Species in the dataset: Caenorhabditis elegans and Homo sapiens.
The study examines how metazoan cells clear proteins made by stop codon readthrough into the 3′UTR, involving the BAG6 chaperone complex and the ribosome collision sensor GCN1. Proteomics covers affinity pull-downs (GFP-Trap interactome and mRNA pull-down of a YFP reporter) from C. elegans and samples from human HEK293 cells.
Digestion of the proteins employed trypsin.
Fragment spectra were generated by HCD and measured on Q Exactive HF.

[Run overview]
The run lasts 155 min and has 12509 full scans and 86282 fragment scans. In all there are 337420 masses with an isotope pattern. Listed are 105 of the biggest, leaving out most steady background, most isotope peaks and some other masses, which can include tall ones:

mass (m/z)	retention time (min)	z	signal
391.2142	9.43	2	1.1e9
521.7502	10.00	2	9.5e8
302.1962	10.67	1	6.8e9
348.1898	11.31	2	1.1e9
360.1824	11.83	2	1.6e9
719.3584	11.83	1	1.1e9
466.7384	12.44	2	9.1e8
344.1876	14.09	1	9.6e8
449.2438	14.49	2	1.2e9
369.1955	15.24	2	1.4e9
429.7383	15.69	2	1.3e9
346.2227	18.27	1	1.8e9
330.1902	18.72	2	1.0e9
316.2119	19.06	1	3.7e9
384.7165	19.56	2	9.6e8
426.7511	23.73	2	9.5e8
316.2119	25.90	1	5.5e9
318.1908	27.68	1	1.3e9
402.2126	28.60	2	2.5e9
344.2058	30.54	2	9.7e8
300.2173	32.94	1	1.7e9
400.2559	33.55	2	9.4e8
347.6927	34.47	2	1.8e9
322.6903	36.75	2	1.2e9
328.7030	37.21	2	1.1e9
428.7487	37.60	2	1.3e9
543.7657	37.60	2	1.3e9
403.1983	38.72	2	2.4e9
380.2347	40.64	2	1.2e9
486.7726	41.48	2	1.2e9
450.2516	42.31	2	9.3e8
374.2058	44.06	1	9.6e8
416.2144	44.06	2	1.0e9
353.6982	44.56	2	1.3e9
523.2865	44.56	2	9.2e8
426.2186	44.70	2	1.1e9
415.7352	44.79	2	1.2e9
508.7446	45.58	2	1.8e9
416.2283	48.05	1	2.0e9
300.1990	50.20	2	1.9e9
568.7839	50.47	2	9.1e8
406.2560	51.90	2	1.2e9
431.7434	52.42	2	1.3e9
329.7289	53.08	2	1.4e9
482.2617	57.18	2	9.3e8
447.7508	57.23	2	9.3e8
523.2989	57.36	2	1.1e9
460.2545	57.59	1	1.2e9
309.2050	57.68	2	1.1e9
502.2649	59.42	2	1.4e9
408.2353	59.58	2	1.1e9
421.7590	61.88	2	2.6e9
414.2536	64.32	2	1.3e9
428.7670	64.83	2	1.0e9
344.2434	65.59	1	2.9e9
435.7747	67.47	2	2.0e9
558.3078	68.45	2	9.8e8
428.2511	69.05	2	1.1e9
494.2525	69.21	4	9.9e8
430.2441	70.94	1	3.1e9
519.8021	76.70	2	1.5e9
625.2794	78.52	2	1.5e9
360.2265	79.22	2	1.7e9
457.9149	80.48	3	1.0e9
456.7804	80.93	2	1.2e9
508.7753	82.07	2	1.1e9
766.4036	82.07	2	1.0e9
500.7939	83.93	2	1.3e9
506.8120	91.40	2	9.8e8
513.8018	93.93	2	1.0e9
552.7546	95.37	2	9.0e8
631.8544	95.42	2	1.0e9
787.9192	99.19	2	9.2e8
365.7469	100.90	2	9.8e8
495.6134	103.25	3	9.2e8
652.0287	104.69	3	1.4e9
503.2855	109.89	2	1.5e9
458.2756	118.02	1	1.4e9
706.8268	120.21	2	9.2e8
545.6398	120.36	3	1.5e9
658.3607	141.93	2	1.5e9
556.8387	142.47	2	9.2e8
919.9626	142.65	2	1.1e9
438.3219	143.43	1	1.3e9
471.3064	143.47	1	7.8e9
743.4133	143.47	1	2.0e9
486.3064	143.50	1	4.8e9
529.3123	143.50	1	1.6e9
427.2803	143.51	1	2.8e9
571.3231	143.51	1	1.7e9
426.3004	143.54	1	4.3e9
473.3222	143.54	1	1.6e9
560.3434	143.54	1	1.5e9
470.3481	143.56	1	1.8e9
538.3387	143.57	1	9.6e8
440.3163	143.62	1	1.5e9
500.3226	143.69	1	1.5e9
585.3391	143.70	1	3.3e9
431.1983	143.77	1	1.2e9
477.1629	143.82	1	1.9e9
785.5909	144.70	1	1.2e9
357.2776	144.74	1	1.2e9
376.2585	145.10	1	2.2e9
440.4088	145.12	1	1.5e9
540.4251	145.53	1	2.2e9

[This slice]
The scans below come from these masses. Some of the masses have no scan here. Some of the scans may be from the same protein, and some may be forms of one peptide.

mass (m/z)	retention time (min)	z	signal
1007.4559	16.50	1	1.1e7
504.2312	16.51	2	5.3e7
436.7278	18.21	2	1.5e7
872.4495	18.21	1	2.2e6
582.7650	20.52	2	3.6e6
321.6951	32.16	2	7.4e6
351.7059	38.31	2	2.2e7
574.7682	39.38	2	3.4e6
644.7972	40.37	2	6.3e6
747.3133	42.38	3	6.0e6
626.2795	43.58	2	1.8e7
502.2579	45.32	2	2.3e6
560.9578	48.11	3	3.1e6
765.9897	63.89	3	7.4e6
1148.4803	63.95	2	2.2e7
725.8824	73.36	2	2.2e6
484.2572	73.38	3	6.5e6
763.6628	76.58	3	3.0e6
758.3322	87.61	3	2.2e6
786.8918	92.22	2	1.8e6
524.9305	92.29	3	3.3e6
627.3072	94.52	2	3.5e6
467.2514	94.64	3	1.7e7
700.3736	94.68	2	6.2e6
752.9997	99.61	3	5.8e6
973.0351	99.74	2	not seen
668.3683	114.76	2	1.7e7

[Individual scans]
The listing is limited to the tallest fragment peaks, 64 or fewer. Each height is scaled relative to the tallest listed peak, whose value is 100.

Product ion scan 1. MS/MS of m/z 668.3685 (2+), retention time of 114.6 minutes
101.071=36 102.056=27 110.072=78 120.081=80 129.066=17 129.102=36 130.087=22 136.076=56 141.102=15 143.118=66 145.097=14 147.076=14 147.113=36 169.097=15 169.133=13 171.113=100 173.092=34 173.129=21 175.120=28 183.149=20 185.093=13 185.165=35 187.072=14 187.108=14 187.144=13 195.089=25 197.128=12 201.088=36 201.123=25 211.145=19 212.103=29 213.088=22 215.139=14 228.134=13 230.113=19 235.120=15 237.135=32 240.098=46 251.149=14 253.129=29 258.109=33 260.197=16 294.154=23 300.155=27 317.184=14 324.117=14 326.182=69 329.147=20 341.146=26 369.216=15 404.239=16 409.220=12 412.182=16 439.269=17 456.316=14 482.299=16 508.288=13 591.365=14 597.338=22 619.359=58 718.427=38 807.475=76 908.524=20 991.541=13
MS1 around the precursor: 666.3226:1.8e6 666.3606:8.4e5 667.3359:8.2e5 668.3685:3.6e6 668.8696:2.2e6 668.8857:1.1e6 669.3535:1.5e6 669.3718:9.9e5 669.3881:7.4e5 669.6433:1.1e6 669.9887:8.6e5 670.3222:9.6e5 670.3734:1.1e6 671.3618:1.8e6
Suggested sequence: VAEQTPLSALHVA (99%)
Protein: Aldehyde dehydrogenase domain-containing protein (alh-1, Q20780)
Interpreted peaks: 101.071 is imm. Q | 102.056 is imm. E | 110.072 is imm. H | 143.118 is a2+ | 171.113 is b2+ | 300.155 is b3+ | 326.182 is y3+ | 329.147 is int AEQ | 369.216 is int PLSA | 404.239 is y8++ | 409.220 is int SALH | 439.269 is y4+ | 482.299 is int PLSAL | 597.338 is y6+ | 619.359 is int PLSALH | 807.475 is y8+ | 908.524 is y9+

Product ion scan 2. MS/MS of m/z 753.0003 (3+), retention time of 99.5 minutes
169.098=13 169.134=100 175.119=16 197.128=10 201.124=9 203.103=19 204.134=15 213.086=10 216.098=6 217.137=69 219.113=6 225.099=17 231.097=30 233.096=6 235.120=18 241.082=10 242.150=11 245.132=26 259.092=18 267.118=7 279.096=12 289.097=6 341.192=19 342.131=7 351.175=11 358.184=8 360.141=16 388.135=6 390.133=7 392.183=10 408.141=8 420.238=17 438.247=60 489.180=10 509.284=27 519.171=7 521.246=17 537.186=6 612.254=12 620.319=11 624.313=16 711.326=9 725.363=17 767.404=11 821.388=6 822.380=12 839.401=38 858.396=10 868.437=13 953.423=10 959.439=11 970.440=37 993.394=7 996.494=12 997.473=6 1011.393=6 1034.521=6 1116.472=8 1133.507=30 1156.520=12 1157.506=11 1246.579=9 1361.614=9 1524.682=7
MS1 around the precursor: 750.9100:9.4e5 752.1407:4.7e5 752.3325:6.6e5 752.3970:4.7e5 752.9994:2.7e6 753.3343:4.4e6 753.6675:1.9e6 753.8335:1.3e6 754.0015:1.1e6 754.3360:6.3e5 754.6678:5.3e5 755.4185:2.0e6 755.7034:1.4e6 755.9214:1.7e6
Suggested sequence: LMTEEEYDLYMNTDAPHGK (99%)
Protein: Bestrophin homolog 14 (best-14, Q19978)
Interpreted peaks: 169.098 is int AP | 203.103 is int TE-CO | 204.134 is y2+ | 213.086 is int TE-H2O | 216.098 is int NT | 217.137 is a2+ | 231.097 is int TE | 233.096 is int MT | 235.120 is int PH | 241.082 is int EE-H2O | 245.132 is b2+ | 259.092 is int EE | 279.096 is int YD | 341.192 is y3+ | 342.131 is int TEE-H2O | 360.141 is int TEE | 388.135 is int EEE | 390.133 is int EYD-H2O | 392.183 is int YDL | 408.141 is int EYD | 420.238 is y4-H2O+ | 438.247 is y4+ | 489.180 is int TEEE | 509.284 is y5+ | 537.186 is int EEYD | 624.313 is y6+ | 725.363 is y7+ | 821.388 is y8-H2O+ | 822.380 is y8-NH3+ | 839.401 is y8+ | 953.423 is y9-NH3+ | 970.440 is y9+ | 993.394 is b8-H2O+ | 1011.393 is b8+ | 1116.472 is y10-NH3+ | 1133.507 is y10+ | 1246.579 is y11+ | 1361.614 is y12+ | 1524.682 is y13+

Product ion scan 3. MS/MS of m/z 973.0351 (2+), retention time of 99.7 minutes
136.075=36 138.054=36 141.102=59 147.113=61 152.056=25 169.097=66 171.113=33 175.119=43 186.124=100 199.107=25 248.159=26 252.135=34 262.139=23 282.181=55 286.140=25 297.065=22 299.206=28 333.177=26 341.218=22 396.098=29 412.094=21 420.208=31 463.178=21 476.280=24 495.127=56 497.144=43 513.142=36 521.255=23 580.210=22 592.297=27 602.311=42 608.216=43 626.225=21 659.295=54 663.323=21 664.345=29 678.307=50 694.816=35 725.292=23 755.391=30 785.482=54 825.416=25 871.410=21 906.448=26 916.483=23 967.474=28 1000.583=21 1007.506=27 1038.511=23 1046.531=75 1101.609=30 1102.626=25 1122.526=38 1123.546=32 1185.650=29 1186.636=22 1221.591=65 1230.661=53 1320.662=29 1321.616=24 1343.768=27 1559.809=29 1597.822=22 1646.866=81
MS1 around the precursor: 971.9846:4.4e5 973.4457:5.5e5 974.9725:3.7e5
Suggested sequence: none found

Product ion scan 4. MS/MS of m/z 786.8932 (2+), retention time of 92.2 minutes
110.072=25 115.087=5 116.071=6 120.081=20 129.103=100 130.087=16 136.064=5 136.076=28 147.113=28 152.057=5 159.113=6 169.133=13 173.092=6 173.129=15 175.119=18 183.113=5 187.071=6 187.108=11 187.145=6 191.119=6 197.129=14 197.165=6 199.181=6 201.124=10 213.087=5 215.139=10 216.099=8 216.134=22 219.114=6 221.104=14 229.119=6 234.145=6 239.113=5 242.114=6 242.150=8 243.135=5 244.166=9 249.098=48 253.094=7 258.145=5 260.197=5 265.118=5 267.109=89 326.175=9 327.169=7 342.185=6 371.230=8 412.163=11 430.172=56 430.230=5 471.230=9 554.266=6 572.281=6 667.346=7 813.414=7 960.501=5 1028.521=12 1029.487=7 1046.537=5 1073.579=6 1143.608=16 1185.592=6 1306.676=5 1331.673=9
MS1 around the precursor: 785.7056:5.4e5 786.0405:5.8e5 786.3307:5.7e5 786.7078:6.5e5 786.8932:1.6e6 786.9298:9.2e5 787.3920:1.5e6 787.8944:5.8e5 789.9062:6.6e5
Suggested sequence: EHYPMLETLQSKP (90%)
Protein: 2-oxoisovalerate dehydrogenase subunit alpha, mitochondrial (bckd-1A, O45924)
Interpreted peaks: 110.072 is imm. H | 116.071 is y1+ | 136.076 is imm. Y | 239.113 is a2+ | 244.166 is y2+ | 249.098 is b2-H2O+ | 267.109 is b2+ | 342.185 is int PML | 412.163 is b3-H2O+ | 430.172 is b3+ | 430.230 is int TLQS | 471.230 is int PMLE | 1143.608 is y10+ | 1306.676 is y11+
Probably co-isolated: KIEELNETIDQLK (2+, m/z 786.93): 147.113 is y1+ | 260.197 is y2+ | 371.230 is b3+ | 960.501 is y8+ | 1073.579 is y9+ | 1331.673 is y11+

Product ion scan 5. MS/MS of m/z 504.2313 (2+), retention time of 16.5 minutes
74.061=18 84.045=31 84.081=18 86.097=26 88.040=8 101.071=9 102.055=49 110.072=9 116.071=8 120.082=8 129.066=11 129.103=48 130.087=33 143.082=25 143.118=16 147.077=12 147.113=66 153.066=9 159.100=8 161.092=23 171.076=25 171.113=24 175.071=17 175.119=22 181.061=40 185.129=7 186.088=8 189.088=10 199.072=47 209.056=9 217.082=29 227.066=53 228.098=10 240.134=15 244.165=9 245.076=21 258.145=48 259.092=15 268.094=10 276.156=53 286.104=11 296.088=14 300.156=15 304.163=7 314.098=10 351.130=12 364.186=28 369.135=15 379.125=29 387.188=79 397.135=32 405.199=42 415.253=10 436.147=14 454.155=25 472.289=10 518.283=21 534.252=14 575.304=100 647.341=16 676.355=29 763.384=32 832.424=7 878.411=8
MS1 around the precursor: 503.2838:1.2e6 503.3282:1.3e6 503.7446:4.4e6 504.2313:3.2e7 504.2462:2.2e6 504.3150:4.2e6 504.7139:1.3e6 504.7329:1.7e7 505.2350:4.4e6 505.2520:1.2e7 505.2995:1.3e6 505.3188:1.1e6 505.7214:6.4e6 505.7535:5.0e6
Suggested sequence: EDSTGIEEK (99%)
Protein: Nascent polypeptide-associated complex subunit alpha (icd-2, Q86S66)
Interpreted peaks: 74.061 is imm. T | 84.045 is imm. E-H2O | 84.081 is imm. K-NH3 | 86.097 is imm. L/I | 88.040 is imm. D | 102.055 is a1+ | 129.103 is y1-H2O+ | 130.087 is y1-NH3+ | 143.118 is int GI-CO | 147.113 is y1+ | 161.092 is int ST-CO | 171.076 is int ST-H2O | 171.113 is int GI | 189.088 is int ST | 217.082 is a2+ | 227.066 is b2-H2O+ | 245.076 is b2+ | 258.145 is y2-H2O+ | 259.092 is int EE | 276.156 is y2+ | 300.156 is int GIE | 314.098 is b3-H2O+ | 387.188 is y3-H2O+ | 405.199 is y3+ | 518.283 is y4+ | 575.304 is y5+ | 676.355 is y6+ | 763.384 is y7+ | 878.411 is y8+

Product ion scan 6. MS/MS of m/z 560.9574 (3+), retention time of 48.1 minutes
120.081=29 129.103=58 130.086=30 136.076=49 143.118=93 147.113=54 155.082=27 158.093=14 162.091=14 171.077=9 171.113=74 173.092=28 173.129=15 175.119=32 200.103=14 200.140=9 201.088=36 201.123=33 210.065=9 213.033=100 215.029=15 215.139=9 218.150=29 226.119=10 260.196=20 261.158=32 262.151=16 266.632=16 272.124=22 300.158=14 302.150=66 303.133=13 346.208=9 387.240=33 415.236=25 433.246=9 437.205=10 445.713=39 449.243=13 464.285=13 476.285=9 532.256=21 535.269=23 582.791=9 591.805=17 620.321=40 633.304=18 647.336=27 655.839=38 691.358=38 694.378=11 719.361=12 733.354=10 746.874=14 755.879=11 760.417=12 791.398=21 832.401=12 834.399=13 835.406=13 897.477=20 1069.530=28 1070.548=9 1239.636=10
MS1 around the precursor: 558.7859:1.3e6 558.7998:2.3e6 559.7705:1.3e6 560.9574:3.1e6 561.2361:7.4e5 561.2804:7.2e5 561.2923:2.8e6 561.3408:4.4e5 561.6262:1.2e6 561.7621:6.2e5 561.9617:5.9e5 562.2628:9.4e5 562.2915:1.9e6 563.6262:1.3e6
Suggested sequence: VAEAAGLGDHIDK(cm)QAK (75%)
Protein: Nascent polypeptide-associated complex subunit alpha (icd-2, Q86S66), if the peptide is right
Interpreted peaks: 129.103 is y1-H2O+ | 130.086 is y1-NH3+ | 143.118 is a2+ | 147.113 is y1+ | 171.113 is b2+ | 173.092 is int AE-CO | 200.103 is int QA | 200.140 is y2-H2O+ | 201.088 is int AE | 201.123 is y2-NH3+ | 218.150 is y2+ | 272.124 is int AEA | 300.158 is b3+ | 346.208 is y3+ | 449.243 is y7++ | 535.269 is y9++ | 591.805 is y10++ | 620.321 is y11++ | 647.336 is y5+ | 655.839 is y12++ | 691.358 is y13++ | 746.874 is y14-H2O++ | 755.879 is y14++ | 760.417 is y6+ | 791.398 is y15++ | 897.477 is y7+ | 1069.530 is y9+ | 1239.636 is y11+

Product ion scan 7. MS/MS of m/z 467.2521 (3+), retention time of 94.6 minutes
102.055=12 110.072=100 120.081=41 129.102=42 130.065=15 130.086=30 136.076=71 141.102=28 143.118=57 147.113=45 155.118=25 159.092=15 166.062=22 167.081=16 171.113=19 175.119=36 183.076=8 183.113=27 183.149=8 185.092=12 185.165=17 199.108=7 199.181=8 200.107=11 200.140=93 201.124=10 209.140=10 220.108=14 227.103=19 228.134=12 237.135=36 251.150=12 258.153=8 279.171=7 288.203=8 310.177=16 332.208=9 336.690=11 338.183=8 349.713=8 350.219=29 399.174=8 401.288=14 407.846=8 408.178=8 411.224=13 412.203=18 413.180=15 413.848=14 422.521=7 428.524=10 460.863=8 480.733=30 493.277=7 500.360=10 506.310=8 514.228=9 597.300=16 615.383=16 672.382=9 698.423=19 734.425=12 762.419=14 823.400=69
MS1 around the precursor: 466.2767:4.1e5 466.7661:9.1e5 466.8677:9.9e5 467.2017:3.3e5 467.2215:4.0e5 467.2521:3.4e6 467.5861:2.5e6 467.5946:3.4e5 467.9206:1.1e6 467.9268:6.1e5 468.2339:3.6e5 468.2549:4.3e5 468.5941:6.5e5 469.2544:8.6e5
Suggested sequence: NILVHPEWTYK (99%)
Protein: Mitochondrial import inner membrane translocase subunit TIM50 (scpl-4, Q22647)
Interpreted peaks: 102.055 is imm. E | 110.072 is imm. H | 129.102 is y1-H2O+ | 130.086 is y1-NH3+ | 136.076 is imm. Y | 147.113 is y1+ | 159.092 is imm. W | 200.140 is a2+ | 228.134 is b2+ | 310.177 is y2+ | 350.219 is int LVH | 411.224 is y3+ | 412.203 is y6++ | 413.180 is int PEW | 480.733 is y7++ | 514.228 is int PEWT | 597.300 is y4+ | 823.400 is y6+

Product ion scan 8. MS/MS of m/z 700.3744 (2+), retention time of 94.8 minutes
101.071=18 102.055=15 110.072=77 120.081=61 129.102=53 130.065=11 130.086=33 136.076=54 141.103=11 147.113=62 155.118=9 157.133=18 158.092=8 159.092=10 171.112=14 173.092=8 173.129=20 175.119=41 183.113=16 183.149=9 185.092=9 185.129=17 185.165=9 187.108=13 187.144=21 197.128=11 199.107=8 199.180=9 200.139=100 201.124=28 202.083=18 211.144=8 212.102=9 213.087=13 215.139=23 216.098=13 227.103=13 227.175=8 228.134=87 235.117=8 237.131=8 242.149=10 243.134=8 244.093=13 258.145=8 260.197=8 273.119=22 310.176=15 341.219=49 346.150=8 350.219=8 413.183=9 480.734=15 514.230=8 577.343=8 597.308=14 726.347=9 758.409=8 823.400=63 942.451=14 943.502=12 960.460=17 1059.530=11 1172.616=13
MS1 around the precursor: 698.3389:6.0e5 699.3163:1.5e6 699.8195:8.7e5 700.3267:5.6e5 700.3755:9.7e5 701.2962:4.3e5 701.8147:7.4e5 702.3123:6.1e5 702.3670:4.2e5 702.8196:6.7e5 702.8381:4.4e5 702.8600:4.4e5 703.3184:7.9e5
Same neutral mass as scan 7, at another charge and at about the same time. The peaks in common include scan 7's b2+, y1+, y2+, y4+, y6+ and y7++.
Suggested sequence: NILVHPEWTYK (99%)
Protein: Mitochondrial import inner membrane translocase subunit TIM50 (scpl-4, Q22647)
Interpreted peaks: 102.055 is imm. E | 110.072 is imm. H | 129.102 is y1-H2O+ | 130.086 is y1-NH3+ | 136.076 is imm. Y | 147.113 is y1+ | 159.092 is imm. W | 199.107 is int PE-CO | 199.180 is int IL-CO | 200.139 is a2+ | 227.103 is int PE | 227.175 is int IL | 228.134 is b2+ | 235.117 is int HP | 310.176 is y2+ | 341.219 is b3+ | 350.219 is int LVH | 413.183 is int PEW | 480.734 is y7++ | 514.230 is int PEWT | 577.343 is b5+ | 597.308 is y4+ | 726.347 is y5+ | 823.400 is y6+ | 942.451 is y7-H2O+ | 960.460 is y7+ | 1059.530 is y8+ | 1172.616 is y9+

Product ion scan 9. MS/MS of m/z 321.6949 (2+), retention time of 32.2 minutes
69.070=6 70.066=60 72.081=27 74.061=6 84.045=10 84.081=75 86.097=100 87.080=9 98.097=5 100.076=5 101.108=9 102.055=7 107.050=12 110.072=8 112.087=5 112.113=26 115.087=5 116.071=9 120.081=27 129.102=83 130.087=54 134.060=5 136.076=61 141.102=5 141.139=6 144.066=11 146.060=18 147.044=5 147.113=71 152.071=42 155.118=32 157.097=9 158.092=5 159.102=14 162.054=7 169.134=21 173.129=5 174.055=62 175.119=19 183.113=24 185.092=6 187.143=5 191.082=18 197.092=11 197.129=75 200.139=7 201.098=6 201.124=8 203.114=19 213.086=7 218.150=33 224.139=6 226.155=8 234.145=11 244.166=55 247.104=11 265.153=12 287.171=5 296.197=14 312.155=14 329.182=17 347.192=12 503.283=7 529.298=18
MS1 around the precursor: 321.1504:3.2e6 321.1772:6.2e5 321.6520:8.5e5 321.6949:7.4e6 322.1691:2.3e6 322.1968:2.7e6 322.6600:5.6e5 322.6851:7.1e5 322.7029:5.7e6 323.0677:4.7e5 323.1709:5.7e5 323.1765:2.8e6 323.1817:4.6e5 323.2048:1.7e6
Suggested sequence: not identified

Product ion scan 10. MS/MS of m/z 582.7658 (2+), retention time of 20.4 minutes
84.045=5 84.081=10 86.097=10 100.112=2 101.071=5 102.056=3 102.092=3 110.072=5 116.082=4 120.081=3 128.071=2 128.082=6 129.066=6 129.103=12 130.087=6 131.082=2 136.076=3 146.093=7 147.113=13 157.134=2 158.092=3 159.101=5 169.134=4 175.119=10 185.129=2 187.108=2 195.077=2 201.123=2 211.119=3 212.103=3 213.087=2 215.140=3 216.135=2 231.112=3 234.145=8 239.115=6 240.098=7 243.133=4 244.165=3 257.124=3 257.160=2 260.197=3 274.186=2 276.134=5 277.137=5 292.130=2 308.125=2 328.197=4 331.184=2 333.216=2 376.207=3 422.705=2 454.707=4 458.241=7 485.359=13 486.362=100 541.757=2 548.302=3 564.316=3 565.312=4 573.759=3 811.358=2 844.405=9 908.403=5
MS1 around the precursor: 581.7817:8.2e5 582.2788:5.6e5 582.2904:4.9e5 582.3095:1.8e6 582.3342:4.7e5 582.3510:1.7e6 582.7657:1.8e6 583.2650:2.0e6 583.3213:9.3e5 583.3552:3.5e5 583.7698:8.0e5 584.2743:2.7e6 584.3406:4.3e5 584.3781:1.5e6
Suggested sequence: QQPDDSSM(ox)LK (90%)
Protein: Mitochondrial import inner membrane translocase subunit TIM50 (scpl-4, Q22647)
Interpreted peaks: 84.045 is imm. Q-NH3 | 84.081 is imm. K-NH3 | 86.097 is imm. L/I | 101.071 is a1+ | 129.103 is y1-H2O+ | 130.087 is y1-NH3+ | 147.113 is y1+ | 239.115 is b2-H2O+ | 240.098 is b2-NH3+ | 257.124 is b2+ | 260.197 is y2+ | 422.705 is y8-CH4SO++ | 454.707 is y8++ | 573.759 is precursor-H2O++ | 811.358 is y7+ | 844.405 is y8-CH4SO+ | 908.403 is y8+

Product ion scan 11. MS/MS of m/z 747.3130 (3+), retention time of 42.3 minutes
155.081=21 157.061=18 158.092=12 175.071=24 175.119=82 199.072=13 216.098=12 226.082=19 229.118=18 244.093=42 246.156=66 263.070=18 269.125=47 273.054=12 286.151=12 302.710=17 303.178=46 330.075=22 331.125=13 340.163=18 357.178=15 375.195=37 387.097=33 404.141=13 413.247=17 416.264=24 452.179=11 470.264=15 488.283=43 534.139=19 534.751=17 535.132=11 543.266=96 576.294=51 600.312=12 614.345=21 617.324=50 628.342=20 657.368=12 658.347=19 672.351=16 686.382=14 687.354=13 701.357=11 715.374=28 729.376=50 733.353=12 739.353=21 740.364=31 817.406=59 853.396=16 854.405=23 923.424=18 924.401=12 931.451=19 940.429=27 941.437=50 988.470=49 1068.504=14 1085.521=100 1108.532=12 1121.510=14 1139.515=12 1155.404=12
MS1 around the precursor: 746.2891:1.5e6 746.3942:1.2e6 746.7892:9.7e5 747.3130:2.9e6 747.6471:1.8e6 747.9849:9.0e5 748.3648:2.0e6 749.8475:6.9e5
Suggested sequence: SSSSSGGSSDNSDPGNAEEIEAR (90%)
Protein: Mitochondrial import inner membrane translocase subunit TIM50 (scpl-4, Q22647)
Interpreted peaks: 155.081 is int PG | 157.061 is b2-H2O+ | 158.092 is y1-NH3+ | 175.071 is b2+ | 175.119 is y1+ | 244.093 is b3-H2O+ | 246.156 is y2+ | 269.125 is int PGN | 331.125 is b4-H2O+ | 340.163 is int PGNA | 375.195 is y3+ | 404.141 is int SSDN | 488.283 is y4+ | 534.751 is y10-NH3++ | 543.266 is y10++ | 617.324 is y5+ | 817.406 is y7+ | 931.451 is y8+ | 988.470 is y9+ | 1068.504 is y10-NH3+ | 1085.521 is y10+ | 1155.404 is b13+

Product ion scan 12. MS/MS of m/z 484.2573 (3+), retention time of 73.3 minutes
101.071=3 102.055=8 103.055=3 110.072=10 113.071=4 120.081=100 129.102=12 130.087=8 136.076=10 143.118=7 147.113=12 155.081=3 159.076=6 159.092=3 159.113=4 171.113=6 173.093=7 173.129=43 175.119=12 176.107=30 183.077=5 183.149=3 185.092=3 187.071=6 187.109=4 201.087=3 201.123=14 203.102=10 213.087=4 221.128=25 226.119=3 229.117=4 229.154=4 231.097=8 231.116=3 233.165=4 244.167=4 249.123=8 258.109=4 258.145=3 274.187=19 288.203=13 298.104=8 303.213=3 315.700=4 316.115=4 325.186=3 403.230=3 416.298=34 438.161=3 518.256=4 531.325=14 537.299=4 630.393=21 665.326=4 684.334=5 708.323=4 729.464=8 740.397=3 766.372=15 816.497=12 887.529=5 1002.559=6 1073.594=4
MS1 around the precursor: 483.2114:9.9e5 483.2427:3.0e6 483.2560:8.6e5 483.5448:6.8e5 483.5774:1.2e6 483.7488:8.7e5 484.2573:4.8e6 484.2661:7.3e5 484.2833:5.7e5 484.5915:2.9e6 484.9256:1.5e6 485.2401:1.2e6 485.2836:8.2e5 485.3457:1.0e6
Suggested sequence: FTEADASVVDIRK (99%)
Protein: Charged multivesicular body protein 7 (chmp-7, Q22718)
Interpreted peaks: 102.055 is imm. E | 120.081 is imm. F | 129.102 is y1-H2O+ | 130.087 is y1-NH3+ | 147.113 is y1+ | 159.076 is int AS | 159.113 is int SV-CO | 173.093 is int EA-CO | 183.077 is int EA-H2O | 187.071 is int AD | 187.109 is int SV | 201.087 is int EA | 201.123 is int DI-CO | 203.102 is int TE-CO | 213.087 is int TE-H2O | 221.128 is a2+ | 229.117 is int DI | 231.097 is int TE | 249.123 is b2+ | 258.109 is int ADA | 258.145 is int ASV | 298.104 is int EAD-H2O | 303.213 is y2+ | 315.700 is y5++ | 316.115 is int EAD | 416.298 is y3+ | 531.325 is y4+ | 537.299 is y10++ | 630.393 is y5+ | 729.464 is y6+ | 816.497 is y7+ | 887.529 is y8+ | 1002.559 is y9+ | 1073.594 is y10+

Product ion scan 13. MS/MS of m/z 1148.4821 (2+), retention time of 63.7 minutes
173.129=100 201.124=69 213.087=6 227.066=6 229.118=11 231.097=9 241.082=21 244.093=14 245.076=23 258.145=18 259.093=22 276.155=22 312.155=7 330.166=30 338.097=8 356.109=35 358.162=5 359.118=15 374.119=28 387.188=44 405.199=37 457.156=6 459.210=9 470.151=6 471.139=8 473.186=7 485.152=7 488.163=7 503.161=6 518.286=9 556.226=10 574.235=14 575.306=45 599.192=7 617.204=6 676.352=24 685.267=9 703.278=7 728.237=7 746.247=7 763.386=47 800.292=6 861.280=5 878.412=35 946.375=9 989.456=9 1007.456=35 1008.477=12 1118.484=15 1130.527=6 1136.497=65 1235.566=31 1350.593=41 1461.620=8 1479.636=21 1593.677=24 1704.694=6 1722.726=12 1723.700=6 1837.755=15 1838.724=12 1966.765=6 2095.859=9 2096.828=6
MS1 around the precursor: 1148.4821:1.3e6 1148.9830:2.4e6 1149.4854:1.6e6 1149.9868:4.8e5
Against scan 5, the neutral mass is about 1288.50 Da heavier. Shared peaks include scan 5's y2+, y3+, y4+, y5+, y6+, y7+ and y8+.
Suggested sequence: TVEEDENEDVEEDSTGIEEK (99%)
Protein: Nascent polypeptide-associated complex subunit alpha (icd-2, Q86S66)
Interpreted peaks: 173.129 is a2+ | 201.124 is b2+ | 227.066 is int ED-H2O | 229.118 is int VE | 231.097 is int EE-CO | 241.082 is int EE-H2O | 244.093 is int EN | 245.076 is int ED | 258.145 is y2-H2O+ | 259.093 is int EE | 276.155 is y2+ | 312.155 is b3-H2O+ | 330.166 is b3+ | 356.109 is int EED-H2O | 358.162 is int VEE | 359.118 is int DEN | 374.119 is int EED | 387.188 is y3-H2O+ | 405.199 is y3+ | 459.210 is b4+ | 473.186 is int VEED | 488.163 is int EDEN | 503.161 is int EEDE | 518.286 is y4+ | 556.226 is b5-H2O+ | 574.235 is b5+ | 575.306 is y5+ | 676.352 is y6+ | 685.267 is b6-H2O+ | 703.278 is b6+ | 763.386 is y7+ | 800.292 is b7-NH3+ | 878.412 is y8+ | 946.375 is b8+ | 1007.456 is y9+ | 1118.484 is y10-H2O+ | 1136.497 is y10+ | 1235.566 is y11+ | 1350.593 is y12+ | 1461.620 is y13-H2O+ | 1479.636 is y13+ | 1593.677 is y14+ | 1704.694 is y15-H2O+ | 1722.726 is y15+ | 1837.755 is y16+

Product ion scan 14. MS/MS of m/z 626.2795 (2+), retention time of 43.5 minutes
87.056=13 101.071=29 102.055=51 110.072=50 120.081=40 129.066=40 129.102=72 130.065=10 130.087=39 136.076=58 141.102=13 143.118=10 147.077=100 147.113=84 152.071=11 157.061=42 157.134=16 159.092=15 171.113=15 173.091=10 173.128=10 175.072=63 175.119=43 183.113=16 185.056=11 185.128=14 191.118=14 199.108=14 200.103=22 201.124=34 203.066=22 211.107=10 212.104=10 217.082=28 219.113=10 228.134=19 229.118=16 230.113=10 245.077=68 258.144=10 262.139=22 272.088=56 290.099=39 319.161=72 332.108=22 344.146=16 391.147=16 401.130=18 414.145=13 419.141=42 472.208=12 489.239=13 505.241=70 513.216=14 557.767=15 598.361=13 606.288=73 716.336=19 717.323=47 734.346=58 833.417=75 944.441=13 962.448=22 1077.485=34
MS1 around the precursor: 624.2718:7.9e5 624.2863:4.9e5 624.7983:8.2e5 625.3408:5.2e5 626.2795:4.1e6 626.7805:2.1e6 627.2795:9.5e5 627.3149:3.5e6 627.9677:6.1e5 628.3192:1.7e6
Suggested sequence: SSDEVQTWGDK (99%)
Protein: 2-oxoisovalerate dehydrogenase subunit alpha, mitochondrial (bckd-1A, O45924)
Interpreted peaks: 101.071 is imm. Q | 102.055 is imm. E | 129.102 is y1-H2O+ | 130.087 is y1-NH3+ | 147.077 is a2+ | 147.113 is y1+ | 157.061 is b2-H2O+ | 159.092 is imm. W | 175.072 is b2+ | 185.056 is int SD-H2O | 201.124 is int EV-CO | 203.066 is int SD | 211.107 is int EV-H2O | 212.104 is int QT-H2O | 217.082 is int DE-CO | 228.134 is int VQ | 229.118 is int EV | 230.113 is int QT | 245.077 is int DE | 262.139 is y2+ | 272.088 is b3-H2O+ | 290.099 is b3+ | 319.161 is y3+ | 332.108 is int SDE | 344.146 is int DEV | 391.147 is a4+ | 401.130 is b4-H2O+ | 419.141 is b4+ | 505.241 is y4+ | 606.288 is y5+ | 716.336 is y6-H2O+ | 717.323 is y6-NH3+ | 734.346 is y6+ | 833.417 is y7+ | 944.441 is y8-H2O+ | 1077.485 is y9+

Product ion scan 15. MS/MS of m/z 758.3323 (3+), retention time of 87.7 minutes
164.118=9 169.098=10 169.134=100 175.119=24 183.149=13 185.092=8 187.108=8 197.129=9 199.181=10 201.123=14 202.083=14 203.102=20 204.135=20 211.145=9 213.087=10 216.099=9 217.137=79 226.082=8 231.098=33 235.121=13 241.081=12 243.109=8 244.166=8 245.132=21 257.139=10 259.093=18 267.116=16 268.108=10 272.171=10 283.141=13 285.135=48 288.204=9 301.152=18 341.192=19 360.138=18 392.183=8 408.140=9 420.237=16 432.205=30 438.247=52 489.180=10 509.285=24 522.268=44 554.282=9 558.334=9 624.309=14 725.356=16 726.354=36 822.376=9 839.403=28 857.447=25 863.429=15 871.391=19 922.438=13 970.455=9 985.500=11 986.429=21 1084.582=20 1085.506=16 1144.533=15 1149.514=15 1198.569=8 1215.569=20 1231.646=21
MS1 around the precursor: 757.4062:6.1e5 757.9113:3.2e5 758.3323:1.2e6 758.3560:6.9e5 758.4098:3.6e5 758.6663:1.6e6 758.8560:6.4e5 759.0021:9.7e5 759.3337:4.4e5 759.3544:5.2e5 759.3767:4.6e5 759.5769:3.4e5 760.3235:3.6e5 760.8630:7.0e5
Relative to scan 2, this peptide measures about 16.00 Da heavier. Recurring here: that scan's b2+, y2+, y3+, y4+, y5+, y6+, y7+ and y8+. Shifted by that mass: scan 2's y9+ to 986.429, y10+ to 1149.514.
Suggested sequence: LMTEEEYDLYM(ox)NTDAPHGK (99%)
Protein: Bestrophin homolog 14 (best-14, Q19978)
Interpreted peaks: 187.108 is y2-NH3+ | 204.135 is y2+ | 217.137 is a2+ | 245.132 is b2+ | 341.192 is y3+ | 360.138 is int TEE | 392.183 is int YDL | 408.140 is int EYD | 420.237 is y4-H2O+ | 438.247 is y4+ | 489.180 is int TEEE | 509.285 is y5+ | 624.309 is y6+ | 725.356 is y7+ | 822.376 is y8-NH3+ | 839.403 is y8+ | 922.438 is y9-CH4SO+ | 986.429 is y9+ | 1085.506 is y10-CH4SO+ | 1149.514 is y10+

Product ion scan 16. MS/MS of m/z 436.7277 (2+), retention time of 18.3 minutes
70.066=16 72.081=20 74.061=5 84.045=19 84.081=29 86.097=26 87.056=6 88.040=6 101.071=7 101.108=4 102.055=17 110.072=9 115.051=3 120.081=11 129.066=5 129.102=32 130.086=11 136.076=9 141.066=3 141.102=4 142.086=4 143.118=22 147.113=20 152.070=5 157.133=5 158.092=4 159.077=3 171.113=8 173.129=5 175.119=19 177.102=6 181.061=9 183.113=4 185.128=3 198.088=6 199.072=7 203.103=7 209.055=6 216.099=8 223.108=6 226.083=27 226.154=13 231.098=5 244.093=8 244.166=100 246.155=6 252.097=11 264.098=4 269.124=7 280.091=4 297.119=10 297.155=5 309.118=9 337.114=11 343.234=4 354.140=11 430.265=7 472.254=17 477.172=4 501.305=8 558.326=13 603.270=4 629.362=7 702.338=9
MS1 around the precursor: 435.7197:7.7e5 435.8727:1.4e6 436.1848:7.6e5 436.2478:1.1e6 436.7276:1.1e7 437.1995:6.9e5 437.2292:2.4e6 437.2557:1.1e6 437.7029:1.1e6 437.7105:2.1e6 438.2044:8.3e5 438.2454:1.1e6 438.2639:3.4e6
Suggested sequence: ENAGASVPK (99%)
Protein: Ribonucleoside-diphosphate reductase small chain (rnr-2, P42170)
Interpreted peaks: 70.066 is imm. P | 72.081 is imm. V | 84.045 is imm. E-H2O | 84.081 is imm. K-NH3 | 87.056 is imm. N | 101.071 is int AG-CO | 101.108 is imm. K | 102.055 is a1+ | 129.066 is int AG | 129.102 is y1-H2O+ | 130.086 is y1-NH3+ | 141.066 is int AS-H2O | 147.113 is y1+ | 159.077 is int AS | 216.099 is a2+ | 226.083 is b2-H2O+ | 226.154 is y2-H2O+ | 244.093 is b2+ | 244.166 is y2+ | 297.119 is b3-H2O+ | 343.234 is y3+ | 354.140 is b4-H2O+ | 430.265 is y4+ | 501.305 is y5+ | 558.326 is y6+ | 629.362 is y7+

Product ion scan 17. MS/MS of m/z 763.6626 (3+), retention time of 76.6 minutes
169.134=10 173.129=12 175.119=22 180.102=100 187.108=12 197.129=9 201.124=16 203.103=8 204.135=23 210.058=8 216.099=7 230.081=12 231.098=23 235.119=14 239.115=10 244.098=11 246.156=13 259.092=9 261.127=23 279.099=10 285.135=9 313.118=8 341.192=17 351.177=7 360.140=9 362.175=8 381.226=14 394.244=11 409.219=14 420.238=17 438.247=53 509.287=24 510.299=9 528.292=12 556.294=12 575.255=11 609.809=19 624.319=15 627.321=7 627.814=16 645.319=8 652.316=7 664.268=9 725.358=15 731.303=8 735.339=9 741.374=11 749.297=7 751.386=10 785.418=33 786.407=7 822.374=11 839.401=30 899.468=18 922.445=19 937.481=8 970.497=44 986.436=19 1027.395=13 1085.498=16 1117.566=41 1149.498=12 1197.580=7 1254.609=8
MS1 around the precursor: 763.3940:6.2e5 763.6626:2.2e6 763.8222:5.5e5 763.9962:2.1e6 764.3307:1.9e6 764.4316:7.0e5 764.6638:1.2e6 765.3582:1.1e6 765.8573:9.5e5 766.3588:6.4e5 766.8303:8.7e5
Compared with scan 15, this peptide measures about 15.99 Da heavier. Shared peaks include scan 15's y2+, y3+, y4+, y5+, y7+, y8+, y9+ and y10+. Moved by the same mass: scan 15's b2+ to 261.127.
Suggested sequence: LM(ox)TEEEYDLYM(ox)NTDAPHGK (99%)
Protein: Bestrophin homolog 14 (best-14, Q19978)
Interpreted peaks: 187.108 is y2-NH3+ | 197.129 is b2-CH4SO+ | 204.135 is y2+ | 261.127 is b2+ | 341.192 is y3+ | 360.140 is int TEE | 362.175 is b3+ | 420.238 is y4-H2O+ | 438.247 is y4+ | 509.287 is y5+ | 575.255 is y10++ | 725.358 is y7+ | 749.297 is b6+ | 822.374 is y8-NH3+ | 839.401 is y8+ | 922.445 is y9-CH4SO+ | 986.436 is y9+ | 1027.395 is b8+ | 1085.498 is y10-CH4SO+ | 1149.498 is y10+

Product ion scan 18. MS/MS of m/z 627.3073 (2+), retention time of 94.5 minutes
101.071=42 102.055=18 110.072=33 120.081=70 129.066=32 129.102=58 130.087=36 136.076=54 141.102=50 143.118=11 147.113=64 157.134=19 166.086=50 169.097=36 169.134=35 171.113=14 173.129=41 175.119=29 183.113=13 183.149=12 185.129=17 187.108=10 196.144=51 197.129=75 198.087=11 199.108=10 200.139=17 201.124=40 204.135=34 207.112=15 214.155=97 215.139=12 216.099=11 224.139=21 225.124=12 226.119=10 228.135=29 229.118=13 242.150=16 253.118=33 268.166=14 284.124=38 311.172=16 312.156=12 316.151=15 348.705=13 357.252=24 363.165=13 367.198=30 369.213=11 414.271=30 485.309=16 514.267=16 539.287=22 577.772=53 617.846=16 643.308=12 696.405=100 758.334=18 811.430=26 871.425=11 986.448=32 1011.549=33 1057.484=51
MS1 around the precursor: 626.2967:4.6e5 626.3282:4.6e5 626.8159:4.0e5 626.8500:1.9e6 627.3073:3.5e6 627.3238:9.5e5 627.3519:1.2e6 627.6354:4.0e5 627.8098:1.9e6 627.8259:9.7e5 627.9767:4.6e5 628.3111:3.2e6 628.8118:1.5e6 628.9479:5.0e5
Suggested sequence: VPADIDEFYGK (99%)
Protein: General transcription and DNA repair factor IIH helicase/translocase subunit XPB (xpb-1, Q95PZ4)
Interpreted peaks: 102.055 is imm. E | 120.081 is imm. F | 129.102 is y1-H2O+ | 130.087 is y1-NH3+ | 136.076 is imm. Y | 147.113 is y1+ | 169.134 is a2+ | 187.108 is y2-NH3+ | 197.129 is b2+ | 204.135 is y2+ | 268.166 is b3+ | 284.124 is int PAD | 367.198 is y3+ | 514.267 is y4+ | 577.772 is y10++ | 643.308 is y5+ | 758.334 is y6+ | 871.425 is y7+ | 986.448 is y8+ | 1057.484 is y9+

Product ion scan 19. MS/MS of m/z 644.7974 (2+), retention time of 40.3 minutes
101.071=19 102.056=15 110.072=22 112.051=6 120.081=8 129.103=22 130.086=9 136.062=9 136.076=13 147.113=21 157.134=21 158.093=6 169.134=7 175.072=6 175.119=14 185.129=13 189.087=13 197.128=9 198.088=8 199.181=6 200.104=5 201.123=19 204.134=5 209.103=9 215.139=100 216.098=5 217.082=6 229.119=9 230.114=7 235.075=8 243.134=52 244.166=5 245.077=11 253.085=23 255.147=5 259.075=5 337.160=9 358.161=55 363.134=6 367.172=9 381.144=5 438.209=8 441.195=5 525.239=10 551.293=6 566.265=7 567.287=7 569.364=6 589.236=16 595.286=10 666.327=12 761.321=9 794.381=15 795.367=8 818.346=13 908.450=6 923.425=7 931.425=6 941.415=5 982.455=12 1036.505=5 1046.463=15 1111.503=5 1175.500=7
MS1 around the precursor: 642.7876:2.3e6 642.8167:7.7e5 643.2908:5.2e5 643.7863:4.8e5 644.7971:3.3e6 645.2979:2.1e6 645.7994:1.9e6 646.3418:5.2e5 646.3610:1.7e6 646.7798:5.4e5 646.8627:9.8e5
Suggested sequence: IEDLTQHAQM(ox)S (99%)
Protein: Nascent polypeptide-associated complex subunit alpha (icd-2, Q86S66)
Interpreted peaks: 101.071 is imm. Q | 102.056 is imm. E | 110.072 is imm. H | 189.087 is y2-CH4SO+ | 200.104 is int AQ | 201.123 is int DL-CO | 209.103 is int HA | 215.139 is a2+ | 217.082 is int ED-CO | 229.119 is int DL | 230.114 is int TQ | 235.075 is y2-H2O+ | 243.134 is b2+ | 245.077 is int ED | 253.085 is y2+ | 337.160 is int QHA | 358.161 is b3+ | 363.134 is y3-H2O+ | 367.172 is int TQH | 381.144 is y3+ | 438.209 is int TQHA | 525.239 is y5-CH4SO+ | 589.236 is y5+ | 818.346 is y7+ | 908.450 is b8+ | 931.425 is y8+ | 982.455 is y9-CH4SO+ | 1036.505 is b9+ | 1046.463 is y9+ | 1111.503 is y10-CH4SO+ | 1175.500 is y10+

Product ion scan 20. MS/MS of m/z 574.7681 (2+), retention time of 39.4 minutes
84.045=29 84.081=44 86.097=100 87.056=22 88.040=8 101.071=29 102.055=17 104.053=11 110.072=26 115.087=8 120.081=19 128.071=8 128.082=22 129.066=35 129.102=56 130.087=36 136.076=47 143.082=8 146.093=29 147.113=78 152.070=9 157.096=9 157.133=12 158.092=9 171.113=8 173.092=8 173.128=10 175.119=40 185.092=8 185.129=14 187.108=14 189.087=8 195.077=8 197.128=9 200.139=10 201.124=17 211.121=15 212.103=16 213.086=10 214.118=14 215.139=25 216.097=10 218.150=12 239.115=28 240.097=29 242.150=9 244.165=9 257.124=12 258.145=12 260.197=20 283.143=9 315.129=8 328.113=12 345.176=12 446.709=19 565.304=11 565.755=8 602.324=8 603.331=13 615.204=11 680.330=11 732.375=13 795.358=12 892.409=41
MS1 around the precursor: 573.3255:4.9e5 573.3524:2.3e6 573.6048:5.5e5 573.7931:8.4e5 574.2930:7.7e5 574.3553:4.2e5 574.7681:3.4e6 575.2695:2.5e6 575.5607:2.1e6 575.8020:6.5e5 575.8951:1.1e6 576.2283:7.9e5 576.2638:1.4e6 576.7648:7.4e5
Against scan 10, the neutral mass is about 16.00 Da lighter. Shared peaks include that scan's b2+, y1+ and y2+. Shifted by that mass, divided by the ion's charge: scan 10's y7+ to 795.358, y8+ to 892.409, y8++ to 446.709.
Suggested sequence: QQPDDSSMLK (99%)
Protein: Mitochondrial import inner membrane translocase subunit TIM50 (scpl-4, Q22647)
Interpreted peaks: 84.045 is imm. Q-NH3 | 84.081 is imm. K-NH3 | 86.097 is imm. L/I | 88.040 is imm. D | 101.071 is a1+ | 104.053 is imm. M | 129.102 is y1-H2O+ | 130.087 is y1-NH3+ | 147.113 is y1+ | 239.115 is b2-H2O+ | 240.097 is b2-NH3+ | 257.124 is b2+ | 260.197 is y2+ | 328.113 is int PDD | 446.709 is y8++ | 565.304 is y5+ | 680.330 is y6+ | 795.358 is y7+ | 892.409 is y8+

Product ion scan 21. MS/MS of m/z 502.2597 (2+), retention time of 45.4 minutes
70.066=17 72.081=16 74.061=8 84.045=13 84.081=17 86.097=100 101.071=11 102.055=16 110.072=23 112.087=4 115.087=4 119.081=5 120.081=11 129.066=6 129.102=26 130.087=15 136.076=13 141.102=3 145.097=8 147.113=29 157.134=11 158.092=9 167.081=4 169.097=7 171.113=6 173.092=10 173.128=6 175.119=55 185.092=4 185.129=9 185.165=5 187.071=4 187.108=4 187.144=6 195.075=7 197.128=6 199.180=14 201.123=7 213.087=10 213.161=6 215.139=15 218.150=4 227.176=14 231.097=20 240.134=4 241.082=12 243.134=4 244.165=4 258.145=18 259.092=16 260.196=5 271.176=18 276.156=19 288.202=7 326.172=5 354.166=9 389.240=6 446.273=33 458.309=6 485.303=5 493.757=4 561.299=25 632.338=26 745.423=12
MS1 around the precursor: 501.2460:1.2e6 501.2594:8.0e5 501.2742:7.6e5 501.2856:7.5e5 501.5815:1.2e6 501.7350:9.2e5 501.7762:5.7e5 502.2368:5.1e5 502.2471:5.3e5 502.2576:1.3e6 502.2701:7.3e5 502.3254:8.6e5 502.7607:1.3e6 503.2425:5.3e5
Suggested sequence: EELADGTIR (99%)
Protein: General transcription and DNA repair factor IIH helicase/translocase subunit XPB (xpb-1, Q95PZ4)
Interpreted peaks: 74.061 is imm. T | 84.045 is imm. E-H2O | 86.097 is imm. L/I | 102.055 is a1+ | 112.087 is imm. R-NH3 | 157.134 is int LA-CO | 158.092 is y1-NH3+ | 175.119 is y1+ | 185.129 is int LA | 187.071 is int AD | 187.144 is int TI-CO | 197.128 is int TI-H2O | 215.139 is int TI | 231.097 is a2+ | 241.082 is b2-H2O+ | 243.134 is int EL | 259.092 is b2+ | 271.176 is y2-NH3+ | 288.202 is y2+ | 354.166 is b3-H2O+ | 446.273 is y4+ | 561.299 is y5+ | 632.338 is y6+ | 745.423 is y7+

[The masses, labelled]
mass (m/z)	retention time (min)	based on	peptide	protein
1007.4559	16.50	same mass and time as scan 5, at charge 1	EDSTGIEEK	icd-2
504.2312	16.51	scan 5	EDSTGIEEK	icd-2
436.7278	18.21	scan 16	ENAGASVPK	rnr-2
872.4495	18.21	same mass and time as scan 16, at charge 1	ENAGASVPK	rnr-2
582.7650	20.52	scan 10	QQPDDSSM(ox)LK	scpl-4
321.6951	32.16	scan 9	unassigned	-
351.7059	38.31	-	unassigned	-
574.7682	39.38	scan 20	QQPDDSSMLK	scpl-4
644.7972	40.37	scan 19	IEDLTQHAQM(ox)S	icd-2
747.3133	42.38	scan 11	SSSSSGGSSDNSDPGNAEEIEAR	scpl-4
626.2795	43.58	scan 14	SSDEVQTWGDK	bckd-1A
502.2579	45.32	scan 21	EELADGTIR	xpb-1
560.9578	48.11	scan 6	VAEAAGLGDHIDK(cm)QAK (uncertain)	icd-2, if the peptide is right
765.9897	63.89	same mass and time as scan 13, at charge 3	TVEEDENEDVEEDSTGIEEK	icd-2
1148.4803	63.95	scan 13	TVEEDENEDVEEDSTGIEEK	icd-2
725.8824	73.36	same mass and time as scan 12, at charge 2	FTEADASVVDIRK	chmp-7
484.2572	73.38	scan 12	FTEADASVVDIRK	chmp-7
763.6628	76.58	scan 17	LM(ox)TEEEYDLYM(ox)NTDAPHGK	best-14
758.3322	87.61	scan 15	LMTEEEYDLYM(ox)NTDAPHGK	best-14
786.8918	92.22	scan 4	EHYPMLETLQSKP	bckd-1A
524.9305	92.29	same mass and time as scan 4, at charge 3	EHYPMLETLQSKP	bckd-1A
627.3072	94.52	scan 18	VPADIDEFYGK	xpb-1
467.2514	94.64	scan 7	NILVHPEWTYK	scpl-4
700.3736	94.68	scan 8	NILVHPEWTYK	scpl-4
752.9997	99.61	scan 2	LMTEEEYDLYMNTDAPHGK	best-14
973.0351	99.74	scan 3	unassigned	-
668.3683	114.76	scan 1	VAEQTPLSALHVA	alh-1

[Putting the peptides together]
- Scans 4 and 14: 2 peptides of 2-oxoisovalerate dehydrogenase subunit alpha, mitochondrial (bckd-1A, O45924). These scans cover residues 330-340 and 419-431 of its 431 residues.
- Scans 5, 13 and 19: 3 peptides of Nascent polypeptide-associated complex subunit alpha (icd-2, Q86S66). These scans cover residues 114-124 and 140-159 of its 195 residues. Scan 6 may belong here too.
- Scans 7, 8, 10, 11 and 20: 3 peptides of Mitochondrial import inner membrane translocase subunit TIM50 (scpl-4, Q22647). These scans cover residues 136-158, 256-266 and 428-437 of its 452 residues.
- Scans 18 and 21: 2 peptides of General transcription and DNA repair factor IIH helicase/translocase subunit XPB (xpb-1, Q95PZ4). These scans cover residues 248-258 and 743-751 of its 789 residues.